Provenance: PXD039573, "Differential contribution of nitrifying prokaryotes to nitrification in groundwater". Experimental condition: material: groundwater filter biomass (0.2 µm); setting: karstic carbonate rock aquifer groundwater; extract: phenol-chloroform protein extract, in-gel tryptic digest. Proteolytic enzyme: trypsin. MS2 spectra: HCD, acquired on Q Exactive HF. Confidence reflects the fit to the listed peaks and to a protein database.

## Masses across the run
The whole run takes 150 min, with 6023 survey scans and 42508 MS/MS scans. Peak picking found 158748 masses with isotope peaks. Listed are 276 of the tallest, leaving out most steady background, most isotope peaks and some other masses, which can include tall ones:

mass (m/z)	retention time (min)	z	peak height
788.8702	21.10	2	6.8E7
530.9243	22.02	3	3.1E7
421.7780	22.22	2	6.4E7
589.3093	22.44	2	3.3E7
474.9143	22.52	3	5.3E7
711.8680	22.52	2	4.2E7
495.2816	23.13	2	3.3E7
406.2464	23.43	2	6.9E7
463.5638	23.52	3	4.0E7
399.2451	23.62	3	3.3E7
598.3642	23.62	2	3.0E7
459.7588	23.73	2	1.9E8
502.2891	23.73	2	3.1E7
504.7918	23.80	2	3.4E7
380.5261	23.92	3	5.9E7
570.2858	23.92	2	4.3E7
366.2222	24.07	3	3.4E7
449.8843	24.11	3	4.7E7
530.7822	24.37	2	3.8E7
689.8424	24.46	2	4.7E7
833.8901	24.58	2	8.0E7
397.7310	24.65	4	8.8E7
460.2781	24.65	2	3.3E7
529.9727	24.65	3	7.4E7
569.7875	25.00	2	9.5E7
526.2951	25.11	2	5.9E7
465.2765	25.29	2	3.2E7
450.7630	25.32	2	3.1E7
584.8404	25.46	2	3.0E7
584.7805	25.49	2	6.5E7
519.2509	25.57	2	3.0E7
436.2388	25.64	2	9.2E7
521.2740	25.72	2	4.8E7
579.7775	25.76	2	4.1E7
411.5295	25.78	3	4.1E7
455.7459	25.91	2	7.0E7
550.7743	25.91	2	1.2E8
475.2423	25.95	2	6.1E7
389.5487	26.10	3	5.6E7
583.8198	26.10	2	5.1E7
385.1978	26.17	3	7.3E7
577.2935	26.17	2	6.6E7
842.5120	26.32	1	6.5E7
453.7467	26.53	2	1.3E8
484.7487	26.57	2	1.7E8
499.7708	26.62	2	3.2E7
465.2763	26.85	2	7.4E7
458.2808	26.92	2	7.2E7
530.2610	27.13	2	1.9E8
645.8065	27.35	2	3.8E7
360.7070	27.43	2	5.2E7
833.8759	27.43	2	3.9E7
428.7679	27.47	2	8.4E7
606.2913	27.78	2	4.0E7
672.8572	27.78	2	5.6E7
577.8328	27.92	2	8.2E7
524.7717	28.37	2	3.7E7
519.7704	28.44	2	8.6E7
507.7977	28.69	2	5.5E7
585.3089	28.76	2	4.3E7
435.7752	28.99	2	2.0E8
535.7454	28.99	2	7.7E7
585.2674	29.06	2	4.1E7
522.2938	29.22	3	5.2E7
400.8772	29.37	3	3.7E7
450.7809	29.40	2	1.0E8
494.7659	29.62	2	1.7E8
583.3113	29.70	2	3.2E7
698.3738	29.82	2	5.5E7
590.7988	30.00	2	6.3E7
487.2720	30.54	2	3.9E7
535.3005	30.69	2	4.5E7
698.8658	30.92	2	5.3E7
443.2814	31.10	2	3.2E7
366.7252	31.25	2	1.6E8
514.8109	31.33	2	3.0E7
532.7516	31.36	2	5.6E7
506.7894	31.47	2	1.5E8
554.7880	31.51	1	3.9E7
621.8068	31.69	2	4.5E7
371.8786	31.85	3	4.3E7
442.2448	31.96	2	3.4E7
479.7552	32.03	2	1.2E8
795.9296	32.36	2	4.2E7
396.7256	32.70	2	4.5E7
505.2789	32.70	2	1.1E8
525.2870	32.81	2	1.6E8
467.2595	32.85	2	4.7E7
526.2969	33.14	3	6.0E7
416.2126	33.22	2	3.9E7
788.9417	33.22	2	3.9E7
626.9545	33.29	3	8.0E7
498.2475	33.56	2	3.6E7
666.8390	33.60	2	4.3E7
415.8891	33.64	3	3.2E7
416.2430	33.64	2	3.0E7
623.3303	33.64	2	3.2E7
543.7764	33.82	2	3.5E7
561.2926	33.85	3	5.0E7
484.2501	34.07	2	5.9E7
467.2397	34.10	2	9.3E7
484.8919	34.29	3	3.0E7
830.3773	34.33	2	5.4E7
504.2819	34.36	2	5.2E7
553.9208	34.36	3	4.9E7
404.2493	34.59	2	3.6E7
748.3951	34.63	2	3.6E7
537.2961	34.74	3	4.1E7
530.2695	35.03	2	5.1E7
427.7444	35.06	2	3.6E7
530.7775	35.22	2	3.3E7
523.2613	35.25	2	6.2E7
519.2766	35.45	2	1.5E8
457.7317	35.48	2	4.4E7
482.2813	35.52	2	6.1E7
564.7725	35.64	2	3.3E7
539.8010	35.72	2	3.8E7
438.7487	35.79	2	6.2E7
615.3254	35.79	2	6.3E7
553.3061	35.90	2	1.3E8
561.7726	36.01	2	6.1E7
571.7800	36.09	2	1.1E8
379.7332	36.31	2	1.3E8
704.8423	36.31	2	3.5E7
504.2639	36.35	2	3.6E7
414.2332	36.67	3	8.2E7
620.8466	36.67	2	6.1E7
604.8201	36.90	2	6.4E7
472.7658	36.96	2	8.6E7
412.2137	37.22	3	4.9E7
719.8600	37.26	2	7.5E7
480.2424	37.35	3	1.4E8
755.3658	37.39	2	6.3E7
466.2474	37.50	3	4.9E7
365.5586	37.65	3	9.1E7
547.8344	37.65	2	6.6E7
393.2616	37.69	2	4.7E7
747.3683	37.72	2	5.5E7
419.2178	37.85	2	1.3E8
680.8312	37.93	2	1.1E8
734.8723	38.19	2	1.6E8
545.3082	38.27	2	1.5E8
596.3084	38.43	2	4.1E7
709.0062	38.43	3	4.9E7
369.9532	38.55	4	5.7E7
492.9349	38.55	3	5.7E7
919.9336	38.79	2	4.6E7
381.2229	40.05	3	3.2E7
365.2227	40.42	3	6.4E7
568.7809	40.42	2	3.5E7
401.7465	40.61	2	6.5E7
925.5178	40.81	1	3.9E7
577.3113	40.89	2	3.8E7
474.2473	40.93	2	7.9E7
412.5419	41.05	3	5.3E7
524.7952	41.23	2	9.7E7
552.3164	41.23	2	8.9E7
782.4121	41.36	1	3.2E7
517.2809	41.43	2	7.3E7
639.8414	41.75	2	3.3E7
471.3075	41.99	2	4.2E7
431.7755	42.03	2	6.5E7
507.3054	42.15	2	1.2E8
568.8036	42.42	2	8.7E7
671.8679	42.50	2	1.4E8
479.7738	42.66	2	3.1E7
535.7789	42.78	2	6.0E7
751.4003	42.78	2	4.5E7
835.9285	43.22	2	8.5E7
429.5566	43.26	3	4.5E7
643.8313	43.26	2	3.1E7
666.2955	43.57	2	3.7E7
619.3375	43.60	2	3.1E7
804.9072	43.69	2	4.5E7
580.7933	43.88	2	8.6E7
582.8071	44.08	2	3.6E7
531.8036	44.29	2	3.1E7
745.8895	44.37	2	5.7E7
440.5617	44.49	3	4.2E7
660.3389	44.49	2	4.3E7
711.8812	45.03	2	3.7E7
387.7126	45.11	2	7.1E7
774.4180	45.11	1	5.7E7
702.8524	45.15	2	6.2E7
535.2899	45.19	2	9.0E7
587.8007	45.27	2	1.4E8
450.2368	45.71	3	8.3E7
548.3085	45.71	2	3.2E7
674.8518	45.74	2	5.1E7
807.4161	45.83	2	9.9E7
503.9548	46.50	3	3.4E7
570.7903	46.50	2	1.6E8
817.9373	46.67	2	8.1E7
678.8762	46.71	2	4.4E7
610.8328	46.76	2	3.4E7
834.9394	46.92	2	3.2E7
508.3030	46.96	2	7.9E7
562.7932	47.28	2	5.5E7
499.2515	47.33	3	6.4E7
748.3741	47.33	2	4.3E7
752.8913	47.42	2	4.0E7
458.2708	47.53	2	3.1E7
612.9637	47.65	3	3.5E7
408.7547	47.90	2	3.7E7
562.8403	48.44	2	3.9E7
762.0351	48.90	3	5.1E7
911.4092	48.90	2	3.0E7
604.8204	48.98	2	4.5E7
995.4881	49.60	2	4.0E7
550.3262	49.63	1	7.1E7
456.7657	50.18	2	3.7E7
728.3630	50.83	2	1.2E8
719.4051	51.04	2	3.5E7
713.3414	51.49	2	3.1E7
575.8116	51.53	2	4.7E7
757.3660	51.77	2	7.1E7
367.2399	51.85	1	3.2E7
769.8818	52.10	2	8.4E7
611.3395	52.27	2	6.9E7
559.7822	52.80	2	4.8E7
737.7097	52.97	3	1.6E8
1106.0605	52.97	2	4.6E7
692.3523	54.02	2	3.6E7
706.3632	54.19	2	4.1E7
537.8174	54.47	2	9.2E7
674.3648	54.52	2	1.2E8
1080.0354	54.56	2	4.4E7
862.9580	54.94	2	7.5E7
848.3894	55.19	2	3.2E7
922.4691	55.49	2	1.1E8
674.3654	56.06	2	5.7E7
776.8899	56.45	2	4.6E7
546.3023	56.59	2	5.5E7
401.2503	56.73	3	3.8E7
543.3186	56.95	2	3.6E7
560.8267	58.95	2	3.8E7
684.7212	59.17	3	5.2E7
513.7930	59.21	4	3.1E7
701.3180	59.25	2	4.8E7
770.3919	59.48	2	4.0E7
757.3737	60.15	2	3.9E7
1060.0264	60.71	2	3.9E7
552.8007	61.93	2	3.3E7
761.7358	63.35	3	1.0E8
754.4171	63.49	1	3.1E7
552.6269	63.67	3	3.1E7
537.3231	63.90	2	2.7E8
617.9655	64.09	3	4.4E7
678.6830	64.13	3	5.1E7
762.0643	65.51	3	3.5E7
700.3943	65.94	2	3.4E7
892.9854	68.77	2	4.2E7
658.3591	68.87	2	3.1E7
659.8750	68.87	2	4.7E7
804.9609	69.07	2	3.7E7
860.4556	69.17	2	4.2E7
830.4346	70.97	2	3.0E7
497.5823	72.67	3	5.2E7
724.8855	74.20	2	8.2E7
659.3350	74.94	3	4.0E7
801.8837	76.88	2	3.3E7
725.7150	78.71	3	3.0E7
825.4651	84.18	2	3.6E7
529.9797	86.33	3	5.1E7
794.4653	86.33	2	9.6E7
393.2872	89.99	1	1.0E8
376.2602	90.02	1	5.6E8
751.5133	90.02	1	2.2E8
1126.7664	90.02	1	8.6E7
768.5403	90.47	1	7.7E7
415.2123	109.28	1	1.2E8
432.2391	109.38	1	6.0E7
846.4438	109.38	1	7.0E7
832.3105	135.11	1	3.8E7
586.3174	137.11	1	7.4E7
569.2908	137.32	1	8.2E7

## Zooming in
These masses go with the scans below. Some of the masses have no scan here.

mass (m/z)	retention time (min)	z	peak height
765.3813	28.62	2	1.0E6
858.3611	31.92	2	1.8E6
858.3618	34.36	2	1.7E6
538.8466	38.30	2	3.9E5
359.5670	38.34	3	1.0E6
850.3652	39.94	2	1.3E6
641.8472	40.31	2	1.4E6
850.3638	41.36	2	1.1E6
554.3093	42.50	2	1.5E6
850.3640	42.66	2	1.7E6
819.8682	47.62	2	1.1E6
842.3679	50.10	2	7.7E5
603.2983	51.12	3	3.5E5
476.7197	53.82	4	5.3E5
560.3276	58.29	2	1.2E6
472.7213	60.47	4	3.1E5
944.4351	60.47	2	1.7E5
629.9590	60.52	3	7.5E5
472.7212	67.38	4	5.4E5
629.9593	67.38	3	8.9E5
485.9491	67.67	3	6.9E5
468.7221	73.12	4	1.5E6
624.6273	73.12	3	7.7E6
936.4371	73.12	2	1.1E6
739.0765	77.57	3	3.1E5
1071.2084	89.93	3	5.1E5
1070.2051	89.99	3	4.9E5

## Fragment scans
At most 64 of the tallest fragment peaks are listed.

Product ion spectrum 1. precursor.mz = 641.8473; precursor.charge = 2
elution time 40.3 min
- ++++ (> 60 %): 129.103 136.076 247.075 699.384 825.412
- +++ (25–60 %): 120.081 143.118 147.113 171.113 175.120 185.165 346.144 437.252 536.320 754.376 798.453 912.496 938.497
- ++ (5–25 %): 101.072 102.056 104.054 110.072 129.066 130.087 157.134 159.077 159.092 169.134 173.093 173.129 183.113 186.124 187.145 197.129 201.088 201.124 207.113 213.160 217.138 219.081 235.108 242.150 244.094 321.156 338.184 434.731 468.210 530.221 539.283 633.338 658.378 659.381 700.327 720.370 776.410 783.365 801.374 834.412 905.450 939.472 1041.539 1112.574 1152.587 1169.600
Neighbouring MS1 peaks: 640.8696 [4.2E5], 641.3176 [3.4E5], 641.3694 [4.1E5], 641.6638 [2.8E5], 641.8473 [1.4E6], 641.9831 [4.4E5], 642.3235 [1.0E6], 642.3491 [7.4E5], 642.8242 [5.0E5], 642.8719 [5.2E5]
Peak identities:
* 102.056 = imm(E)
* 136.076 = imm(Y)
* 143.118 = a2
* 171.113 = b2
* 175.120 = y1
* 242.150 = b3
* 321.156 = y2-NH3
* 338.184 = y2
* 437.252 = y3
* 468.210 = b5-NH3
* 536.320 = y4
* 633.338 = parent-NH3++
* 699.384 = y5
* 798.453 = y6
* 912.496 = y7
* 1041.539 = y8
* 1112.574 = y9
* 1169.600 = y10
Peptide call: LGAENVYVVYR
Conf.: almost certain

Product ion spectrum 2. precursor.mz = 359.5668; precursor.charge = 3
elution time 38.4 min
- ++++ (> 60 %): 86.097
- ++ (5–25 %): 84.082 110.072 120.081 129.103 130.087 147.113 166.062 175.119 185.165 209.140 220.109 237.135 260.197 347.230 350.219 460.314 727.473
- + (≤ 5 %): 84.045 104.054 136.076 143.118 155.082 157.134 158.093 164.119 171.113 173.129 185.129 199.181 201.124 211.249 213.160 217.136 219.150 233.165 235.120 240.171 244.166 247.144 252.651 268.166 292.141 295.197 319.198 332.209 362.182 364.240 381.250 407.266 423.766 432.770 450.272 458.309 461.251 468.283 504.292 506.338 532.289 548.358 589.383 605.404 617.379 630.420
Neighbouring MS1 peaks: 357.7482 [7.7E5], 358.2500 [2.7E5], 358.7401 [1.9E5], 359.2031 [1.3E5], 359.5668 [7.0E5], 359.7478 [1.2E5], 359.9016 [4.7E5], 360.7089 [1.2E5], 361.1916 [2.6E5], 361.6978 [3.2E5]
Peak identities:
* 84.082 = imm(K-NH3)
* 86.097 = imm(L/I)
* 110.072 = imm(H)
* 129.103 = y1-H2O
* 130.087 = y1-NH3
* 143.118 = internal GI-CO
* 147.113 = y1
* 155.082 = internal PG
* 171.113 = internal GI
* 173.129 = internal LS-CO
* 185.165 = a2
* 201.124 = internal LS
* 209.140 = internal VH-CO
* 213.160 = b2
* 235.120 = internal HP
* 237.135 = internal VH
* 252.651 = b5++
* 260.197 = y2
* 268.166 = internal PGI
* 292.141 = internal HPG
* 332.209 = b3-H2O
* 347.230 = y3
* 350.219 = b3
* 364.240 = y7++
* 381.250 = internal PGIL
* 423.766 = y8-H2O++
* 432.770 = y8++
* 460.314 = y4
* 468.283 = internal PGILS
* 504.292 = b5
* 589.383 = a6
* 617.379 = b6
* 630.420 = y6
* 727.473 = y7
Peptide call: LVHPGILSLK
Conf.: almost certain

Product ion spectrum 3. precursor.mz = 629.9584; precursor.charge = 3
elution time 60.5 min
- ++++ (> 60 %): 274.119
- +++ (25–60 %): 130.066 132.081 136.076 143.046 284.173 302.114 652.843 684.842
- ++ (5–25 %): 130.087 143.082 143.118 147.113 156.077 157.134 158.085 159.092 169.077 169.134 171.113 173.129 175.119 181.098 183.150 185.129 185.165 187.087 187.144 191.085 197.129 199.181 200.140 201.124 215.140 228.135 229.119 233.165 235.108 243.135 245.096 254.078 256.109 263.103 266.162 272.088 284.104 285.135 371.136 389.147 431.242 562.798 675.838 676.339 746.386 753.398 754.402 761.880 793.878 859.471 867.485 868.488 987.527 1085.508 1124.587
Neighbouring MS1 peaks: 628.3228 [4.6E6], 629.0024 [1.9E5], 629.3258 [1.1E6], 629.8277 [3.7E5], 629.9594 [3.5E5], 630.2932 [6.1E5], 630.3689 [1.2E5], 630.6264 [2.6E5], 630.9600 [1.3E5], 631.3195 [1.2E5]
Peak identities:
* 130.087 = y1-NH3
* 147.113 = y1
* 159.092 = imm(W)
* 173.129 = internal SL-CO
* 201.124 = internal SL
* 229.119 = internal LD
* 245.096 = internal PM[Oxidation]
* 266.162 = y2-H2O
* 274.119 = a2
* 284.104 = b2-H2O
* 284.173 = y2
* 285.135 = internal FH
* 302.114 = b2
* 371.136 = b3-H2O
* 389.147 = b3
* 431.242 = y3
* 562.798 = y9++
* 652.843 = y11-CH4SO++
* 675.838 = y11-H2O++
* 676.339 = y11-H2O++ isotope
* 684.842 = y11++
* 746.386 = y6
* 761.880 = y13-CH4SO++
* 793.878 = y13++
* 859.471 = y7
* 987.527 = y8
* 1124.587 = y9
Peptide call: DWSMPM[Oxidation]HQLDSLFHK
Conf.: almost certain

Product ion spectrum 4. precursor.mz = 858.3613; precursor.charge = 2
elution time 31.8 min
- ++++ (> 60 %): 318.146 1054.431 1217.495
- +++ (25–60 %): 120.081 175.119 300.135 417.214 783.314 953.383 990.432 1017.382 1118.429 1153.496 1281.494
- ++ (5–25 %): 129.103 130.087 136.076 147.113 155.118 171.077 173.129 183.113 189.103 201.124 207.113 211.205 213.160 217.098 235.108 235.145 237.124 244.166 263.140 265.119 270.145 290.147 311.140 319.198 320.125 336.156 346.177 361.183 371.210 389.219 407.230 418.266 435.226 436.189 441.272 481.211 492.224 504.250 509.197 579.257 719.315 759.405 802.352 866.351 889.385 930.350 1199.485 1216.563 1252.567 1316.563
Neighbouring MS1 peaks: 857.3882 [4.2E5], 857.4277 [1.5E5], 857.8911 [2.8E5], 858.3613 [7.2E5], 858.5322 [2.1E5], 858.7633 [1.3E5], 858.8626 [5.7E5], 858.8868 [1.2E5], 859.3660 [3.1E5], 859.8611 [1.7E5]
Peak identities:
* 120.081 = imm(F)
* 136.076 = imm(Y)
* 173.129 = internal TV-CO
* 175.119 = y1
* 183.113 = internal TV-H2O
* 201.124 = internal TV
* 207.113 = a2
* 217.098 = b2-H2O
* 235.108 = b2
* 235.145 = internal VY-CO
* 237.124 = internal YT-CO
* 263.140 = internal VY
* 265.119 = internal YT
* 290.147 = y2
* 318.146 = b3-H2O
* 336.156 = b3
* 361.183 = y3
* 407.230 = a4
* 417.214 = b4-H2O
* 435.226 = b4
* 492.224 = y4
* 509.197 = y9++
* 579.257 = y5
* 719.315 = y7-CH4SO
* 783.314 = y7
* 866.351 = y8-CH4SO
* 930.350 = y8
* 953.383 = y9-CH4SO
* 990.432 = b9
* 1017.382 = y9
* 1054.431 = y10-CH4SO
* 1118.429 = y10
* 1217.495 = y11-CH4SO
* 1281.494 = y11
* 1316.563 = y12-CH4SO
Peptide call: FSTVYTSM[Oxidation]GM[Oxidation]SMADR
Conf.: almost certain

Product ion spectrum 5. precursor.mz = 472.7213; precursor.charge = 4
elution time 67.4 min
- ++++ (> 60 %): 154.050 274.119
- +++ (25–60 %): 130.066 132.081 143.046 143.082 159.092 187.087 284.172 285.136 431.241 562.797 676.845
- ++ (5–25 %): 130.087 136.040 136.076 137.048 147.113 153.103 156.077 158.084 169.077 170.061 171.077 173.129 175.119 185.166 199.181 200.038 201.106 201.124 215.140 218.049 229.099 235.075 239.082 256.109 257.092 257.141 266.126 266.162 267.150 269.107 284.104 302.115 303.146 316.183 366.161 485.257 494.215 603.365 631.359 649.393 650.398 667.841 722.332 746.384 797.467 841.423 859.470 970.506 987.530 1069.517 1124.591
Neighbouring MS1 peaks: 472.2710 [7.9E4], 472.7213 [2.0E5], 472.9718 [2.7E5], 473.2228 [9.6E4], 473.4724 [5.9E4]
Same neutral mass as scan 3, at another charge, but 7 min later. A modification may sit on another residue here, which would move the fragments between the two sites. Recurring here: that scan's y1, y2, y3, y6, y7, y8, y9 and y9++.
Peak identities:
* 130.087 = y1-NH3
* 147.113 = y1
* 159.092 = imm(W)
* 266.162 = y2-H2O
* 267.150 = y2-NH3
* 274.119 = a2
* 284.104 = b2-H2O
* 284.172 = y2
* 302.115 = b2
* 316.183 = y5++
* 366.161 = internal PMH
* 431.241 = y3
* 562.797 = y9++
* 631.359 = y5
* 667.841 = y11-H2O++
* 676.845 = y11++
* 722.332 = internal PMHQLD
* 746.384 = y6
* 859.470 = y7
* 970.506 = y8-NH3
* 987.530 = y8
* 1124.591 = y9
Peptide call: DWSM[Oxidation]PMHQLDSLFHK
Conf.: highly likely

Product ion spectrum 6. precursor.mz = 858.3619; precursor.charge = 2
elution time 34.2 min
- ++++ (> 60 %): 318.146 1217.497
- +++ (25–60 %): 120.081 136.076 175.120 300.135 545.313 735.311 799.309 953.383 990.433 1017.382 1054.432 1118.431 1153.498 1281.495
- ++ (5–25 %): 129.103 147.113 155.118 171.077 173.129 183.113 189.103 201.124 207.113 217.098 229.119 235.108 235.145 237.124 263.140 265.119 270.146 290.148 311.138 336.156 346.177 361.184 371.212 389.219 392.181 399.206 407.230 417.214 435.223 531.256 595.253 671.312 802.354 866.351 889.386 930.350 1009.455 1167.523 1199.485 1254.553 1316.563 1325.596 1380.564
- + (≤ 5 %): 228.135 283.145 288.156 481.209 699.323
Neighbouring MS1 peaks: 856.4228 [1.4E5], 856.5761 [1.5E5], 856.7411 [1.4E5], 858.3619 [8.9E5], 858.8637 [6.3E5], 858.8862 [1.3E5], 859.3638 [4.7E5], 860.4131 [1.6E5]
The same precursor as scan 4, but 2 min later. A modification may sit on another residue here, which would move the fragments between the two sites. Recurring here: that scan's b4, y1, y2, y3, y8, y9, y10 and y11.
Peak identities:
* 120.081 = imm(F)
* 136.076 = imm(Y)
* 173.129 = internal TV-CO
* 175.120 = y1
* 183.113 = internal TV-H2O
* 201.124 = internal TV
* 207.113 = a2
* 217.098 = b2-H2O
* 235.108 = b2
* 235.145 = internal VY-CO
* 237.124 = internal YT-CO
* 263.140 = internal VY
* 265.119 = internal YT
* 270.146 = internal STV-H2O
* 288.156 = internal STV
* 290.148 = y2
* 318.146 = b3-H2O
* 336.156 = b3
* 361.184 = y3
* 407.230 = a4
* 417.214 = b4-H2O
* 435.223 = b4
* 531.256 = y5-CH4SO
* 595.253 = y5
* 735.311 = y7-CH4SO
* 799.309 = y7
* 866.351 = y8-CH4SO
* 930.350 = y8
* 953.383 = y9-CH4SO
* 1017.382 = y9
* 1054.432 = y10-CH4SO
* 1118.431 = y10
* 1217.497 = y11-CH4SO
* 1281.495 = y11
* 1316.563 = y12-CH4SO
* 1380.564 = y12
Peptide call: FSTVYTSMGM[Oxidation]SM[Oxidation]ADR
Conf.: almost certain

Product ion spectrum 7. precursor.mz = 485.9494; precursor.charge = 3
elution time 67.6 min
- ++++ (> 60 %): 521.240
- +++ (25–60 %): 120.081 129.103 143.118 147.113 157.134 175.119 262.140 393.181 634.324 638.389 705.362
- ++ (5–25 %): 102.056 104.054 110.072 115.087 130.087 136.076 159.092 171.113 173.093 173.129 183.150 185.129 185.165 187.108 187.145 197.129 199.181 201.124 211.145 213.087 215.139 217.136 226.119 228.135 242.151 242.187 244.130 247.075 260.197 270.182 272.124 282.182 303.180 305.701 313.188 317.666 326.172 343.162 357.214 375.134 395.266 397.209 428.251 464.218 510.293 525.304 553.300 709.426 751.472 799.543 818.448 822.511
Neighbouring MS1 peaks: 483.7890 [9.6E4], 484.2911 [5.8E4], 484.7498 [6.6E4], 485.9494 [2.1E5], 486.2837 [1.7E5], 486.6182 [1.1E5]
Peak identities:
* 104.054 = imm(M)
* 129.103 = y1-H2O
* 130.087 = y1-NH3
* 143.118 = internal LG-CO
* 147.113 = y1
* 157.134 = internal LA-CO
* 171.113 = internal LG
* 183.150 = internal PL-CO
* 185.129 = internal LA
* 211.145 = internal PL
* 213.087 = internal DP
* 242.151 = internal ALG
* 242.187 = b2
* 244.130 = y2-H2O
* 247.075 = internal MD
* 262.140 = y2
* 282.182 = internal PLA
* 313.188 = internal ALGA
* 317.666 = y6++
* 326.172 = internal DPL
* 357.214 = b3
* 375.134 = internal GAMD
* 393.181 = y3
* 395.266 = internal PLAI
* 397.209 = internal DPLA
* 464.218 = y4
* 521.240 = y5
* 634.324 = y6
* 638.389 = b6
* 705.362 = y7
* 751.472 = b7
* 818.448 = y8
* 822.511 = b8
Peptide call: IKDPLAIALGAMDK
Conf.: almost certain

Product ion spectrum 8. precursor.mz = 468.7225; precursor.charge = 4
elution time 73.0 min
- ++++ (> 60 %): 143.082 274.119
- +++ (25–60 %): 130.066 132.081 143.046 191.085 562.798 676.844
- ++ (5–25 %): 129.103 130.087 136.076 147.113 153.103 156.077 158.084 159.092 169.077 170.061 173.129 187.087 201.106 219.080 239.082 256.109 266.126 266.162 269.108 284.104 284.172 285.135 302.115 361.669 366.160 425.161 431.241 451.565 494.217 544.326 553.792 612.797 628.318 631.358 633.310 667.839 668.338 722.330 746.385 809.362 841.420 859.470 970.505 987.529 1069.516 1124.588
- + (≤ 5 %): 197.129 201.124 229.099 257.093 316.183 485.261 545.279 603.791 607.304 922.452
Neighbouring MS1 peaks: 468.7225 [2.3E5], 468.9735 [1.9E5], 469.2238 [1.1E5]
Relative to scan 3, this peptide measures about 15.99 Da lighter. The peaks in common include scan 3's y1, y2, y3, y6, y7, y8, y9 and y9++. Moved by the same mass, divided by the ion's charge: scan 3's y11++ to 676.844.
Peak identities:
* 129.103 = y1-H2O
* 130.087 = y1-NH3
* 147.113 = y1
* 159.092 = imm(W)
* 173.129 = internal SL-CO
* 191.085 = internal SM-CO
* 201.106 = internal MP-CO
* 201.124 = internal SL
* 219.080 = internal SM
* 229.099 = internal MP
* 266.126 = internal HQ
* 266.162 = y2-H2O
* 269.108 = internal MH
* 274.119 = a2
* 284.104 = b2-H2O
* 284.172 = y2
* 285.135 = internal FH
* 302.115 = b2
* 316.183 = y5++
* 366.160 = internal PMH
* 431.241 = y3
* 451.565 = y11+++
* 485.261 = y8-H2O++
* 494.217 = internal PMHQ
* 544.326 = y4
* 553.792 = y9-H2O++
* 562.798 = y9++
* 607.304 = internal PMHQL
* 628.318 = y10++
* 631.358 = y5
* 667.839 = y11-H2O++
* 668.338 = y11-NH3++
* 676.844 = y11++
* 722.330 = internal PMHQLD
* 746.385 = y6
* 859.470 = y7
* 970.505 = y8-NH3
* 987.529 = y8
* 1124.588 = y9
Peptide call: DWSMPMHQLDSLFHK
Conf.: almost certain

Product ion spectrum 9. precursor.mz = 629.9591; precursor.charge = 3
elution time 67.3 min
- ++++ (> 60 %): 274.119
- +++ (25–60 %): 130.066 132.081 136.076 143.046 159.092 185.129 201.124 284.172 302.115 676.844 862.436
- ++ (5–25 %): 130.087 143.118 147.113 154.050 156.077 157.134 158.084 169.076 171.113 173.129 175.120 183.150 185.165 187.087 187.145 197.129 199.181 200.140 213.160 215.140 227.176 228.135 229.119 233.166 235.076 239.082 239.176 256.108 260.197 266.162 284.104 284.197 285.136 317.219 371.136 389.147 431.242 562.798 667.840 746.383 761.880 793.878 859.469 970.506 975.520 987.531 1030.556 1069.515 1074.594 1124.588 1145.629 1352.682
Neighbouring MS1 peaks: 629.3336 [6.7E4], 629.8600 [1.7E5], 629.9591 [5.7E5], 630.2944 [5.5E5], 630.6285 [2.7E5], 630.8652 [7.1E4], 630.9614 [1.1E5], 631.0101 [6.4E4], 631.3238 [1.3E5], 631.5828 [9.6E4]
The same neutral mass as scan 5, in a different charge state and at about the same time. Shared peaks include scan 5's y2, y3, y6, y7, y8, y9, y9++ and y11++.
Peak identities:
* 130.087 = y1-NH3
* 147.113 = y1
* 159.092 = imm(W)
* 266.162 = y2-H2O
* 274.119 = a2
* 284.104 = b2-H2O
* 284.172 = y2
* 302.115 = b2
* 371.136 = b3-H2O
* 389.147 = b3
* 431.242 = y3
* 562.798 = y9++
* 667.840 = y11-H2O++
* 676.844 = y11++
* 746.383 = y6
* 761.880 = y13-CH4SO++
* 793.878 = y13++
* 859.469 = y7
* 970.506 = y8-NH3
* 987.531 = y8
* 1124.588 = y9
* 1352.682 = y11
Peptide call: DWSM[Oxidation]PMHQLDSLFHK
Conf.: almost certain

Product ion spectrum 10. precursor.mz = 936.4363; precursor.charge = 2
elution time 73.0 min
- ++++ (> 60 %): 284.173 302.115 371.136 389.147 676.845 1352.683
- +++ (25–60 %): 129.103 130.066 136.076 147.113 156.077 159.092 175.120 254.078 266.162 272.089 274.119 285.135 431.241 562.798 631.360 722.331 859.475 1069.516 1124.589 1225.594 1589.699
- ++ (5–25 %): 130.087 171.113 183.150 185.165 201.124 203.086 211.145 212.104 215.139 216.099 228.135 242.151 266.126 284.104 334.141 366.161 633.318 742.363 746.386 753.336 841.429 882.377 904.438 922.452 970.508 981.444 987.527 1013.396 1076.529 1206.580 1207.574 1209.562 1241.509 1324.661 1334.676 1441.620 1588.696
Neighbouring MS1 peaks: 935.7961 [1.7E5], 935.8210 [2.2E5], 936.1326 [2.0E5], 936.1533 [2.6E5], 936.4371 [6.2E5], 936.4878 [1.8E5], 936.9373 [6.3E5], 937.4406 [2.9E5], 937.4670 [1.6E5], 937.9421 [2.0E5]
The same neutral mass as scan 8, in a different charge state and at about the same time. Recurring here: scan 8's y3, y5, y6, y7, y8, y9, y9++ and y11++.
Peak identities:
* 129.103 = y1-H2O
* 130.087 = y1-NH3
* 147.113 = y1
* 159.092 = imm(W)
* 201.124 = internal SL
* 242.151 = internal QL
* 266.126 = internal HQ
* 266.162 = y2-H2O
* 274.119 = a2
* 284.104 = b2-H2O
* 284.173 = y2
* 285.135 = internal FH
* 302.115 = b2
* 366.161 = internal PMH
* 371.136 = b3-H2O
* 389.147 = b3
* 431.241 = y3
* 562.798 = y9++
* 631.360 = y5
* 676.845 = y11++
* 722.331 = internal PMHQLD
* 742.363 = y12++
* 746.386 = y6
* 859.475 = y7
* 970.508 = y8-NH3
* 987.527 = y8
* 1013.396 = b8
* 1124.589 = y9
* 1241.509 = b10
* 1334.676 = y11-H2O
* 1352.683 = y11
* 1441.620 = b12
* 1588.696 = b13
* 1589.699 = b13 isotope
Peptide call: DWSMPMHQLDSLFHK
Conf.: almost certain

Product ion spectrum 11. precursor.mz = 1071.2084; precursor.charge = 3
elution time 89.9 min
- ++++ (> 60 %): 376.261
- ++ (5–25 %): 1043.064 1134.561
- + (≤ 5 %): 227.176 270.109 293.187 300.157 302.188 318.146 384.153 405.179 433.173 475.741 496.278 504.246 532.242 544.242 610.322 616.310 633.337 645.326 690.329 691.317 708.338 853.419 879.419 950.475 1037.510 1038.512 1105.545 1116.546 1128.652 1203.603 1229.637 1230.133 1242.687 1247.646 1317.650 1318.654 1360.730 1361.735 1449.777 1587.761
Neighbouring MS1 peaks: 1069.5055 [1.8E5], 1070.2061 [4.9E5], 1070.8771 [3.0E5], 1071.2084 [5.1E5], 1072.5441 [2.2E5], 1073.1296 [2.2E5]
Peak identities:
* 270.109 = internal N[Deamidated]PG
* 300.157 = b3
* 318.146 = internal PGY
* 405.179 = internal SPGY
* 433.173 = internal PGDY
* 475.741 = y8++
* 496.278 = internal PEGIV
* 532.242 = internal PGDYV
* 544.242 = b5-NH3
* 616.310 = y5-NH3
* 633.337 = y5
* 645.326 = internal PGDYVI
* 690.329 = b6-H2O
* 691.317 = b6-NH3
* 708.338 = b6
* 853.419 = y7
* 950.475 = y8
* 1037.510 = y9
* 1038.512 = y9 isotope
* 1116.546 = y10-H2O
* 1134.561 = y10
* 1203.603 = b11
* 1229.637 = y11-H2O
* 1247.646 = y11
* 1360.730 = y12
* 1361.735 = y12 isotope
Peptide call: EAVFNFPEGIVN[Deamidated]PGDYVIIPSPGYPPYTR isolated at M+2
Conf.: about even
Alternatives: EAVFNFPEGIVNPGDYVIIPSPGYPPYTR isolated at M+3 (less likely)
Either deamidation, or the instrument picked a heavier isotope.

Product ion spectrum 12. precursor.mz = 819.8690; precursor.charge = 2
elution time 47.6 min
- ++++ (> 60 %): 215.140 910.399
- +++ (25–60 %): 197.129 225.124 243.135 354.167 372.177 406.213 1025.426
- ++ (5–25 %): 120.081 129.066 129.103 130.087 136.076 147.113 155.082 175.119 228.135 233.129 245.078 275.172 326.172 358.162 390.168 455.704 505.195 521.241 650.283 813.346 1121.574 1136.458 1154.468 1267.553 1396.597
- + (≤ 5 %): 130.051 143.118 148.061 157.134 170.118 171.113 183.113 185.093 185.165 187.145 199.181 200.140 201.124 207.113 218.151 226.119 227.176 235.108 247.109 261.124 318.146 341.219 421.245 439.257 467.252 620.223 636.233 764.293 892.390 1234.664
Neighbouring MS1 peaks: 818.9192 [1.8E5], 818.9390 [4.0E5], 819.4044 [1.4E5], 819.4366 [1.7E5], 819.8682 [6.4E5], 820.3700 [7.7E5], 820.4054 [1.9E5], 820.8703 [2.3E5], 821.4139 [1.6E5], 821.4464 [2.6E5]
Peak identities:
* 129.066 = internal GA
* 129.103 = y1-H2O
* 130.087 = y1-NH3
* 136.076 = imm(Y)
* 147.113 = y1
* 200.140 = y2-H2O
* 201.124 = y2-NH3
* 215.140 = a2
* 218.151 = y2
* 225.124 = b2-H2O
* 233.129 = internal PY-CO
* 243.135 = b2
* 245.078 = internal ED
* 261.124 = internal PY
* 275.172 = y3
* 354.167 = b3-H2O
* 358.162 = internal LED
* 372.177 = b3
* 390.168 = internal PYE
* 406.213 = y4
* 455.704 = y8++
* 467.252 = b4-H2O
* 505.195 = internal EDPY
* 521.241 = y5
* 636.233 = internal PYEDM
* 650.283 = y6
* 813.346 = y7
* 892.390 = y8-H2O
* 910.399 = y8
* 1025.426 = y9
* 1136.458 = y10-H2O
* 1154.468 = y10
* 1267.553 = y11
* 1396.597 = y12
Peptide call: EIELEDPYEDMGAK
Conf.: almost certain

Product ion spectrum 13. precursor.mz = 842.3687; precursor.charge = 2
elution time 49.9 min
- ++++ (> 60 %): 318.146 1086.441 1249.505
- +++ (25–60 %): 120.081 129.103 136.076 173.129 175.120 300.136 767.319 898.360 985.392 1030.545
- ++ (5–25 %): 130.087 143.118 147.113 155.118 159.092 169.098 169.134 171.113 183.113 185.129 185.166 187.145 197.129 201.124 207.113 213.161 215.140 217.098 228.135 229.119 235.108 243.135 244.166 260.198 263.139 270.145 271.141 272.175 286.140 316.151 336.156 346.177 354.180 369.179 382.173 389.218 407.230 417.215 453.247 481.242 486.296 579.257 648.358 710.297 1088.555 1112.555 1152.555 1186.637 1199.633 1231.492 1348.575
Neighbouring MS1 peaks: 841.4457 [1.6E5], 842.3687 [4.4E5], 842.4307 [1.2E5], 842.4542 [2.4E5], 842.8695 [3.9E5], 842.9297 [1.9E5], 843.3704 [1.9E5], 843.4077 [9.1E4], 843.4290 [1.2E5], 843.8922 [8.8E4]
Compared with scan 4, this peptide measures about 31.99 Da lighter. Shared peaks include scan 4's b2, b3, y1 and y5. Shifted by that mass: scan 4's y8 to 898.360, y9 to 985.392, y10 to 1086.441, y11 to 1249.505.
Peak identities:
* 120.081 = imm(F)
* 136.076 = imm(Y)
* 173.129 = internal TV-CO
* 175.120 = y1
* 183.113 = internal TV-H2O
* 201.124 = internal TV
* 207.113 = a2
* 217.098 = b2-H2O
* 235.108 = b2
* 263.139 = internal VY
* 318.146 = b3-H2O
* 336.156 = b3
* 417.215 = b4-H2O
* 579.257 = y5
* 710.297 = y6
* 767.319 = y7
* 898.360 = y8
* 985.392 = y9
* 1086.441 = y10
* 1231.492 = y11-H2O
* 1249.505 = y11
* 1348.575 = y12
Peptide call: FSTVYTSMGMSMADR
Conf.: almost certain

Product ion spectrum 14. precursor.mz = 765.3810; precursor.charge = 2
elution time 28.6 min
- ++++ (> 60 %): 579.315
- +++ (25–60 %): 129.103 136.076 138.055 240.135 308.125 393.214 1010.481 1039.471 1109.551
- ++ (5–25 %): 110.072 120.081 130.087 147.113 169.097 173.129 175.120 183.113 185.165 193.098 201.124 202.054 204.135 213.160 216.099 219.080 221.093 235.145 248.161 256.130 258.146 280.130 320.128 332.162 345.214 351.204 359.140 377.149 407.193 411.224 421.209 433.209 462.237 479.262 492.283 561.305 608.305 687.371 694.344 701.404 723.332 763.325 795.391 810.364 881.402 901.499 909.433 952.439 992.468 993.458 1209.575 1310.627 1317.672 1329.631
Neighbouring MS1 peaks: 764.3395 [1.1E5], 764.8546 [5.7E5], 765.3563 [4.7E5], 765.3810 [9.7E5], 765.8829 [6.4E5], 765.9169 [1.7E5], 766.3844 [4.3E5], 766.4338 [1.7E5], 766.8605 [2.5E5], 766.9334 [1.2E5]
Peak identities:
* 129.103 = y1-H2O
* 130.087 = y1-NH3
* 136.076 = imm(Y)
* 147.113 = y1
* 169.097 = internal PA
* 173.129 = a2
* 183.113 = b2-H2O
* 193.098 = internal GY-CO
* 201.124 = b2
* 216.099 = internal TN
* 221.093 = internal GY
* 240.135 = b3-H2O
* 248.161 = y2
* 258.146 = b3
* 308.125 = internal SGY
* 332.162 = internal PAY
* 393.214 = y3-H2O
* 407.193 = internal SGYV
* 411.224 = y3
* 421.209 = b4
* 433.209 = internal PAYT
* 561.305 = y5-H2O
* 579.315 = y5
* 694.344 = y6
* 795.391 = y7
* 909.433 = y8
* 992.468 = y9-H2O
* 993.458 = y9-NH3
* 1010.481 = y9
* 1109.551 = y10
* 1329.631 = y12
Peptide call: LSGYVTNTDPAYTK
Conf.: almost certain

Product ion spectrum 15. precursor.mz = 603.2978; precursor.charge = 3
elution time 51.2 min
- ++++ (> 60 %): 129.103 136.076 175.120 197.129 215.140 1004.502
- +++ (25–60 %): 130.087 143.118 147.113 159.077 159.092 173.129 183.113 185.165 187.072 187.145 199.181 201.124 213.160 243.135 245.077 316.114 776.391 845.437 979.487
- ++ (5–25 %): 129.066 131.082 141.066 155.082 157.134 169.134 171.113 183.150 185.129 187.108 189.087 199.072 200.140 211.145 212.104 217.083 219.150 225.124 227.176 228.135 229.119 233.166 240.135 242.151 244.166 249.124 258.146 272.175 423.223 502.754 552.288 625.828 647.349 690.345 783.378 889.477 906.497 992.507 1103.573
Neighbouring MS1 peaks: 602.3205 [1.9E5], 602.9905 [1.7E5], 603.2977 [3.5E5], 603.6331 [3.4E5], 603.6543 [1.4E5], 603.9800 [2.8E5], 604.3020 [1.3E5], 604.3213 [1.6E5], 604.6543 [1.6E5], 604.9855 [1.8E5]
Peak identities:
* 175.120 = y1
* 215.140 = a2
* 225.124 = b2-H2O
* 243.135 = b2
* 316.114 = internal ADE
* 502.754 = y8++
* 552.288 = y9++
* 625.828 = y10++
* 647.349 = y5
* 690.345 = y11++
* 776.391 = y6
* 783.378 = y13++
* 889.477 = y7
* 1004.502 = y8
* 1103.573 = y9
Peptide call: EIADEFVDLEENTKR
Conf.: almost certain

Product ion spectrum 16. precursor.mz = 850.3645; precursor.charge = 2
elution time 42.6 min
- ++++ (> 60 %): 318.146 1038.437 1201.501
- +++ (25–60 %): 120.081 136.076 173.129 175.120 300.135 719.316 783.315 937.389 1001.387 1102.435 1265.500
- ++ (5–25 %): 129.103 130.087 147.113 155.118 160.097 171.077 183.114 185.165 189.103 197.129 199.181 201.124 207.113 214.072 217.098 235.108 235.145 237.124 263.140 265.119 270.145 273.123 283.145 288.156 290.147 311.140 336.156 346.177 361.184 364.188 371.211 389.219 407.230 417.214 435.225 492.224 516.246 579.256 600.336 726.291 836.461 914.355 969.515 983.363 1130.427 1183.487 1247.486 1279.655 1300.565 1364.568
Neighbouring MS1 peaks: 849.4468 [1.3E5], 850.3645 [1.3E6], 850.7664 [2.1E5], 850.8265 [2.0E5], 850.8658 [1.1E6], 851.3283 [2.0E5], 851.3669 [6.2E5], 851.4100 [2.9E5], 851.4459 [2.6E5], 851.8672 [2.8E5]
Relative to scan 4, the neutral mass is about 15.99 Da lighter. The peaks in common include that scan's b3, b4, y1, y2, y3, y4, y5 and y7. Moved by the same mass: scan 4's y8 to 914.355, y9 to 1001.387, y10 to 1102.435, y11 to 1265.500.
Peak identities:
* 120.081 = imm(F)
* 136.076 = imm(Y)
* 173.129 = internal TV-CO
* 175.120 = y1
* 183.114 = internal TV-H2O
* 201.124 = internal TV
* 207.113 = a2
* 217.098 = b2-H2O
* 235.108 = b2
* 235.145 = internal VY-CO
* 237.124 = internal YT-CO
* 263.140 = internal VY
* 265.119 = internal YT
* 270.145 = internal STV-H2O
* 273.123 = y2-NH3
* 288.156 = internal STV
* 290.147 = y2
* 318.146 = b3-H2O
* 336.156 = b3
* 346.177 = internal TVY-H2O
* 361.184 = y3
* 364.188 = internal TVY
* 407.230 = a4
* 417.214 = b4-H2O
* 435.225 = b4
* 492.224 = y4
* 579.256 = y5
* 719.316 = y7-CH4SO
* 726.291 = y6
* 783.315 = y7
* 914.355 = y8
* 937.389 = y9-CH4SO
* 1001.387 = y9
* 1038.437 = y10-CH4SO
* 1102.435 = y10
* 1201.501 = y11-CH4SO
* 1247.486 = y11-H2O
* 1265.500 = y11
* 1300.565 = y12-CH4SO
* 1364.568 = y12
Peptide call: FSTVYTSMGM[Oxidation]SMADR
Conf.: almost certain

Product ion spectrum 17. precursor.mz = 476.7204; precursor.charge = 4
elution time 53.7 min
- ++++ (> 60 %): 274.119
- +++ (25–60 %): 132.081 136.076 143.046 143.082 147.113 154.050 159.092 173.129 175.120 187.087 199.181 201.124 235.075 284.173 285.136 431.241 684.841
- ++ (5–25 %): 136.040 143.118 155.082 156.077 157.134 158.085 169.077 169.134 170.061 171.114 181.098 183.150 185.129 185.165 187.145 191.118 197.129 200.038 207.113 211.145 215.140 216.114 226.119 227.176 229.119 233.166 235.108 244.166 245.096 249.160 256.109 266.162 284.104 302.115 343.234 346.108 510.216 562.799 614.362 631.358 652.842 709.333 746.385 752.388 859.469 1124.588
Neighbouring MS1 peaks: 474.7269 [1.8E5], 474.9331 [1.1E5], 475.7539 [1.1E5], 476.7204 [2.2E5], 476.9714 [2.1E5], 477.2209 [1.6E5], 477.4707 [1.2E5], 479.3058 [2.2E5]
Against scan 5, this peptide measures about 16.00 Da heavier. The peaks in common include that scan's y1, y2, y3, y5, y6, y7, y9 and y9++. Moved by the same mass, divided by the ion's charge: scan 5's y11++ to 684.841.
Peak identities:
* 147.113 = y1
* 159.092 = imm(W)
* 266.162 = y2-H2O
* 274.119 = a2
* 284.104 = b2-H2O
* 284.173 = y2
* 302.115 = b2
* 431.241 = y3
* 510.216 = internal PM[Oxidation]HQ
* 562.799 = y9++
* 631.358 = y5
* 652.842 = y11-CH4SO++
* 684.841 = y11++
* 746.385 = y6
* 859.469 = y7
* 1124.588 = y9
Peptide call: DWSM[Oxidation]PM[Oxidation]HQLDSLFHK
Conf.: almost certain

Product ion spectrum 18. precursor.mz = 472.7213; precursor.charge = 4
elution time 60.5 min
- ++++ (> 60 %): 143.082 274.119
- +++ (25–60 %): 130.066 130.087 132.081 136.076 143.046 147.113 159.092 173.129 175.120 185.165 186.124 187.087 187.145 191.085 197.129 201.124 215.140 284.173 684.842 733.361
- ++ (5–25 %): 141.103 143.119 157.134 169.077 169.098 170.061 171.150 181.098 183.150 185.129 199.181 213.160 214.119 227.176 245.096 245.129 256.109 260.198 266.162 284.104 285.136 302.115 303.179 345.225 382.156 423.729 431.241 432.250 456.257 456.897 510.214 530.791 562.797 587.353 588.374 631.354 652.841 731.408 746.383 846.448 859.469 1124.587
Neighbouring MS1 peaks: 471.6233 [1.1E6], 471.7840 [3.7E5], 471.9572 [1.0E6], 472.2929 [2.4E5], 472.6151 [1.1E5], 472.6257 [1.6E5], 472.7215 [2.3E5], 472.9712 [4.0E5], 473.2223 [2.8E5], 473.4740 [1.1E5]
The same precursor as scan 5, but 7 min earlier. A modification may sit on another residue here, which would move the fragments between the two sites. The peaks in common include that scan's y1, y2, y3, y5, y6, y7, y9 and y9++.
Peak identities:
* 130.087 = y1-NH3
* 147.113 = y1
* 159.092 = imm(W)
* 266.162 = y2-H2O
* 274.119 = a2
* 284.104 = b2-H2O
* 284.173 = y2
* 302.115 = b2
* 382.156 = internal PM[Oxidation]H
* 431.241 = y3
* 456.897 = y11+++
* 510.214 = internal PM[Oxidation]HQ
* 562.797 = y9++
* 631.354 = y5
* 652.841 = y11-CH4SO++
* 684.842 = y11++
* 746.383 = y6
* 859.469 = y7
* 1124.587 = y9
Peptide call: DWSMPM[Oxidation]HQLDSLFHK
Conf.: highly likely
Alternatives: DWSM[Oxidation]PMHQLDSLFHK (less likely)
These differ only in where the modification sits.

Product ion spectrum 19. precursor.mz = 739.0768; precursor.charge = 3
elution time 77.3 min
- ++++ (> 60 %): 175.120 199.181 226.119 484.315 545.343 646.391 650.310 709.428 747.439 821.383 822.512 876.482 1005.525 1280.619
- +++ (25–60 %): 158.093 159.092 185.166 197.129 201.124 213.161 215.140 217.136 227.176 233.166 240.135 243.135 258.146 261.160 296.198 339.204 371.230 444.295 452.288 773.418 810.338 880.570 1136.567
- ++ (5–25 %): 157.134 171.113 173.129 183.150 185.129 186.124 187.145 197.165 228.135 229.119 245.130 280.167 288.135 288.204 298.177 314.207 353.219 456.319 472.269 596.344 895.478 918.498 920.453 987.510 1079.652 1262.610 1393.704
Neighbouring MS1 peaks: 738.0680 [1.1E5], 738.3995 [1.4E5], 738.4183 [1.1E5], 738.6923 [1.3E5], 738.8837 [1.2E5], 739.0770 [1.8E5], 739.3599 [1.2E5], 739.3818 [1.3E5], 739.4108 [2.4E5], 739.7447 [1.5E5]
Peak identities:
* 158.093 = y1-NH3
* 171.113 = internal LG
* 175.120 = y1
* 185.166 = internal VI-CO
* 199.181 = internal LI-CO
* 213.161 = internal VI
* 215.140 = internal EL-CO
* 226.119 = internal PQ
* 227.176 = internal LI
* 240.135 = b2-H2O
* 243.135 = internal EL
* 258.146 = b2
* 288.204 = y2
* 339.204 = internal IPQ
* 353.219 = b3-H2O
* 371.230 = b3
* 444.295 = y4
* 452.288 = internal LIPQ
* 456.319 = a4
* 484.315 = b4
* 545.343 = y5
* 596.344 = internal PQILGS
* 646.391 = y6
* 709.428 = b6
* 747.439 = y7
* 822.512 = b7
* 876.482 = y8
* 987.510 = y9-H2O
* 1005.525 = y9
* 1079.652 = b10
* 1136.567 = y10
* 1262.610 = y12-H2O
* 1280.619 = y12
* 1393.704 = y13
Peptide call: KELIPQILGSMEETTTGVIR
Conf.: almost certain

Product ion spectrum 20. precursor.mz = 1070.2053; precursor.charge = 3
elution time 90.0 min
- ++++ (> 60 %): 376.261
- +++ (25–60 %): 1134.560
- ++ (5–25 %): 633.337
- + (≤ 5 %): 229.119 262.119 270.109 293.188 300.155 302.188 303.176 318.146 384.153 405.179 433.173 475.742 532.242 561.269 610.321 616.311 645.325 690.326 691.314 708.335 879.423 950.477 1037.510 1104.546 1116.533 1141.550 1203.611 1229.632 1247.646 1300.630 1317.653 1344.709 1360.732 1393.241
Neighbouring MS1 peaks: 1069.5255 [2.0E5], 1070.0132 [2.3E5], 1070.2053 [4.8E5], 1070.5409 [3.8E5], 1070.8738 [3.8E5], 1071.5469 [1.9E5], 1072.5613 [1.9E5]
Peak identities:
* 270.109 = internal PGD
* 300.155 = b3
* 318.146 = internal PGY
* 384.153 = internal NPGD
* 405.179 = internal SPGY
* 433.173 = internal PGDY
* 475.742 = y8++
* 532.242 = internal PGDYV
* 561.269 = b5
* 610.321 = internal PEGIVN
* 616.311 = y5-NH3
* 633.337 = y5
* 645.325 = internal PGDYVI
* 690.326 = b6-H2O
* 691.314 = b6-NH3
* 708.335 = b6
* 950.477 = y8
* 1037.510 = y9
* 1104.546 = b10
* 1134.560 = y10
* 1203.611 = b11
* 1229.632 = y11-H2O
* 1247.646 = y11
* 1300.630 = b12-NH3
* 1317.653 = b12
* 1360.732 = y12
Peptide call: EAVFNFPEGIVNPGDYVIIPSPGYPPYTR
Conf.: highly likely

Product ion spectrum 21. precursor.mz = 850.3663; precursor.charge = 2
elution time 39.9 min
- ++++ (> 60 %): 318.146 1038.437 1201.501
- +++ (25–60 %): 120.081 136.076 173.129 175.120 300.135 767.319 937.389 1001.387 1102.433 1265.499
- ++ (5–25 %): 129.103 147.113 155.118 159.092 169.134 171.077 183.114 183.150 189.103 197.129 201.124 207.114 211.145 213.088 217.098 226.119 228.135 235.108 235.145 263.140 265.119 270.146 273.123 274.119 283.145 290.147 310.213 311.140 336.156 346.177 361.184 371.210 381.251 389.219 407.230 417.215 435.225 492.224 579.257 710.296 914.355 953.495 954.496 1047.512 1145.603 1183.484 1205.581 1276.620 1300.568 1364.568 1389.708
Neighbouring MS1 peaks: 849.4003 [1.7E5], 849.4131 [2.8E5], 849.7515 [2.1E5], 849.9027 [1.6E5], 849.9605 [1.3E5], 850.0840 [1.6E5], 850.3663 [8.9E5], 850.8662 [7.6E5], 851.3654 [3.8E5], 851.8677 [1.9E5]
Same precursor as scan 16, but 3 min earlier. A modification may sit on another residue here, which would move the fragments between the two sites. Recurring here: scan 16's y3, y4, y5, y8, y9, y10, y11 and y12.
Peak identities:
* 120.081 = imm(F)
* 136.076 = imm(Y)
* 173.129 = internal TV-CO
* 175.120 = y1
* 183.114 = internal TV-H2O
* 201.124 = internal TV
* 207.114 = a2
* 217.098 = b2-H2O
* 235.108 = b2
* 235.145 = internal VY-CO
* 263.140 = internal VY
* 265.119 = internal YT
* 273.123 = y2-NH3
* 290.147 = y2
* 318.146 = b3-H2O
* 336.156 = b3
* 361.184 = y3
* 407.230 = a4
* 417.215 = b4-H2O
* 435.225 = b4
* 492.224 = y4
* 579.257 = y5
* 710.296 = y6
* 767.319 = y7
* 914.355 = y8
* 937.389 = y9-CH4SO
* 1001.387 = y9
* 1038.437 = y10-CH4SO
* 1102.433 = y10
* 1201.501 = y11-CH4SO
* 1265.499 = y11
* 1300.568 = y12-CH4SO
* 1364.568 = y12
Peptide call: FSTVYTSM[Oxidation]GMSMADR
Conf.: almost certain

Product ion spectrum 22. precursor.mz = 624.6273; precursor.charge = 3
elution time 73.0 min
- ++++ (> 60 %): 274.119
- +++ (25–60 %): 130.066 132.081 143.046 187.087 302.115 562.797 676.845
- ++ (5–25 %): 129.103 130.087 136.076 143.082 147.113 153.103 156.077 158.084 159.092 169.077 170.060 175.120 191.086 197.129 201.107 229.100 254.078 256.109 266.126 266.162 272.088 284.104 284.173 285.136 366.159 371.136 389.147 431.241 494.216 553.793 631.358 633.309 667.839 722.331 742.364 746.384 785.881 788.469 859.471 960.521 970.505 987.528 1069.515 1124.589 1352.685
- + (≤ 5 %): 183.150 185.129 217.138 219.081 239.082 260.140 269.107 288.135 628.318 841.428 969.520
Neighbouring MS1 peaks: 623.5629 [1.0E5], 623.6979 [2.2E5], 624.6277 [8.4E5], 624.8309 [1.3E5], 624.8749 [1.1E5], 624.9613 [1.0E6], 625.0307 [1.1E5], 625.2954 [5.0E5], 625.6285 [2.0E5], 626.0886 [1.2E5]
The same neutral mass as scan 8, at another charge and at about the same time. The peaks in common include that scan's y5, y6, y7, y8, y9, y9++, y10++ and y11++.
Peak identities:
* 129.103 = y1-H2O
* 130.087 = y1-NH3
* 147.113 = y1
* 159.092 = imm(W)
* 191.086 = internal SM-CO
* 201.107 = internal MP-CO
* 219.081 = internal SM
* 229.100 = internal MP
* 266.126 = internal HQ
* 266.162 = y2-H2O
* 269.107 = internal MH
* 274.119 = a2
* 284.104 = b2-H2O
* 284.173 = y2
* 285.136 = internal FH
* 302.115 = b2
* 366.159 = internal PMH
* 371.136 = b3-H2O
* 389.147 = b3
* 431.241 = y3
* 494.216 = internal PMHQ
* 553.793 = y9-H2O++
* 562.797 = y9++
* 628.318 = y10++
* 631.358 = y5
* 667.839 = y11-H2O++
* 676.845 = y11++
* 722.331 = internal PMHQLD
* 742.364 = y12++
* 746.384 = y6
* 785.881 = y13++
* 859.471 = y7
* 969.520 = y8-H2O
* 970.505 = y8-NH3
* 987.528 = y8
* 1124.589 = y9
* 1352.685 = y11
Peptide call: DWSMPMHQLDSLFHK
Conf.: almost certain

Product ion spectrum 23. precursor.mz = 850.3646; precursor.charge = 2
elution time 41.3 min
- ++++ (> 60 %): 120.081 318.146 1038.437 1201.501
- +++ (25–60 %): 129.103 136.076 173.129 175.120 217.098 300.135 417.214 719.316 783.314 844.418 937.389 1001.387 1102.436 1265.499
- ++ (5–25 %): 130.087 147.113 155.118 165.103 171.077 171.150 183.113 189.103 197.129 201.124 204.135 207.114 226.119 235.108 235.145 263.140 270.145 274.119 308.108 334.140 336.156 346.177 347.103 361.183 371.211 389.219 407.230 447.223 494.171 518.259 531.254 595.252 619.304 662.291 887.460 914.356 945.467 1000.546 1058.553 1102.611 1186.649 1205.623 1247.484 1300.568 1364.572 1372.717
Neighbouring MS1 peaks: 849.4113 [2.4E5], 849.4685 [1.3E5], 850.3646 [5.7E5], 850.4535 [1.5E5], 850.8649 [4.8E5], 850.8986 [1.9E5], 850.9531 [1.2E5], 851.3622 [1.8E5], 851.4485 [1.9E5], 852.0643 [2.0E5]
Same precursor as scan 16. A modification may sit on another residue here, which would move the fragments between the two sites. The peaks in common include that scan's y1, y3, y7, y8, y9, y10, y11 and y12.
Peak identities:
* 120.081 = imm(F)
* 136.076 = imm(Y)
* 173.129 = internal TV-CO
* 175.120 = y1
* 183.113 = internal TV-H2O
* 201.124 = internal TV
* 207.114 = a2
* 217.098 = b2-H2O
* 235.108 = b2
* 235.145 = internal VY-CO
* 263.140 = internal VY
* 318.146 = b3-H2O
* 336.156 = b3
* 361.183 = y3
* 417.214 = b4-H2O
* 531.254 = y5-CH4SO
* 595.252 = y5
* 662.291 = y6-CH4SO
* 719.316 = y7-CH4SO
* 783.314 = y7
* 914.356 = y8
* 937.389 = y9-CH4SO
* 1001.387 = y9
* 1038.437 = y10-CH4SO
* 1102.436 = y10
* 1201.501 = y11-CH4SO
* 1247.484 = y11-H2O
* 1265.499 = y11
* 1300.568 = y12-CH4SO
* 1364.572 = y12
Peptide call: FSTVYTSMGMSM[Oxidation]ADR
Conf.: highly likely

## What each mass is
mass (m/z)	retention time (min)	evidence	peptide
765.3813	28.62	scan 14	LSGYVTNTDPAYTK
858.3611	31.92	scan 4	FSTVYTSM[Oxidation]GM[Oxidation]SMADR
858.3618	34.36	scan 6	FSTVYTSMGM[Oxidation]SM[Oxidation]ADR
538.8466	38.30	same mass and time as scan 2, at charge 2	LVHPGILSLK
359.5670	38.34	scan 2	LVHPGILSLK
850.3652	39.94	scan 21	FSTVYTSM[Oxidation]GMSMADR
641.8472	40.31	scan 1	LGAENVYVVYR
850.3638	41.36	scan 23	FSTVYTSMGMSM[Oxidation]ADR
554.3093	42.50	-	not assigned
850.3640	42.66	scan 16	FSTVYTSMGM[Oxidation]SMADR
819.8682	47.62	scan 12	EIELEDPYEDMGAK
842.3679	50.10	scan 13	FSTVYTSMGMSMADR
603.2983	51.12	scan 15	EIADEFVDLEENTKR
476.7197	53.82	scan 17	DWSM[Oxidation]PM[Oxidation]HQLDSLFHK
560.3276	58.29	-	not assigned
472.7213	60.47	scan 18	DWSMPM[Oxidation]HQLDSLFHK (site uncertain)
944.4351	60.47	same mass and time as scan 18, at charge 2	DWSMPM[Oxidation]HQLDSLFHK (site uncertain)
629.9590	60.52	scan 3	DWSMPM[Oxidation]HQLDSLFHK
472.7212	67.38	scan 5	DWSM[Oxidation]PMHQLDSLFHK
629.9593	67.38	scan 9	DWSM[Oxidation]PMHQLDSLFHK
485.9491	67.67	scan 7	IKDPLAIALGAMDK
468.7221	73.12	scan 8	DWSMPMHQLDSLFHK
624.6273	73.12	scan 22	DWSMPMHQLDSLFHK
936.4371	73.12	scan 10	DWSMPMHQLDSLFHK
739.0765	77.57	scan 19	KELIPQILGSMEETTTGVIR
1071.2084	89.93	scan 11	EAVFNFPEGIVN[Deamidated]PGDYVIIPSPGYPPYTR isolated at M+2 (uncertain)
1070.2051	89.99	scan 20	EAVFNFPEGIVNPGDYVIIPSPGYPPYTR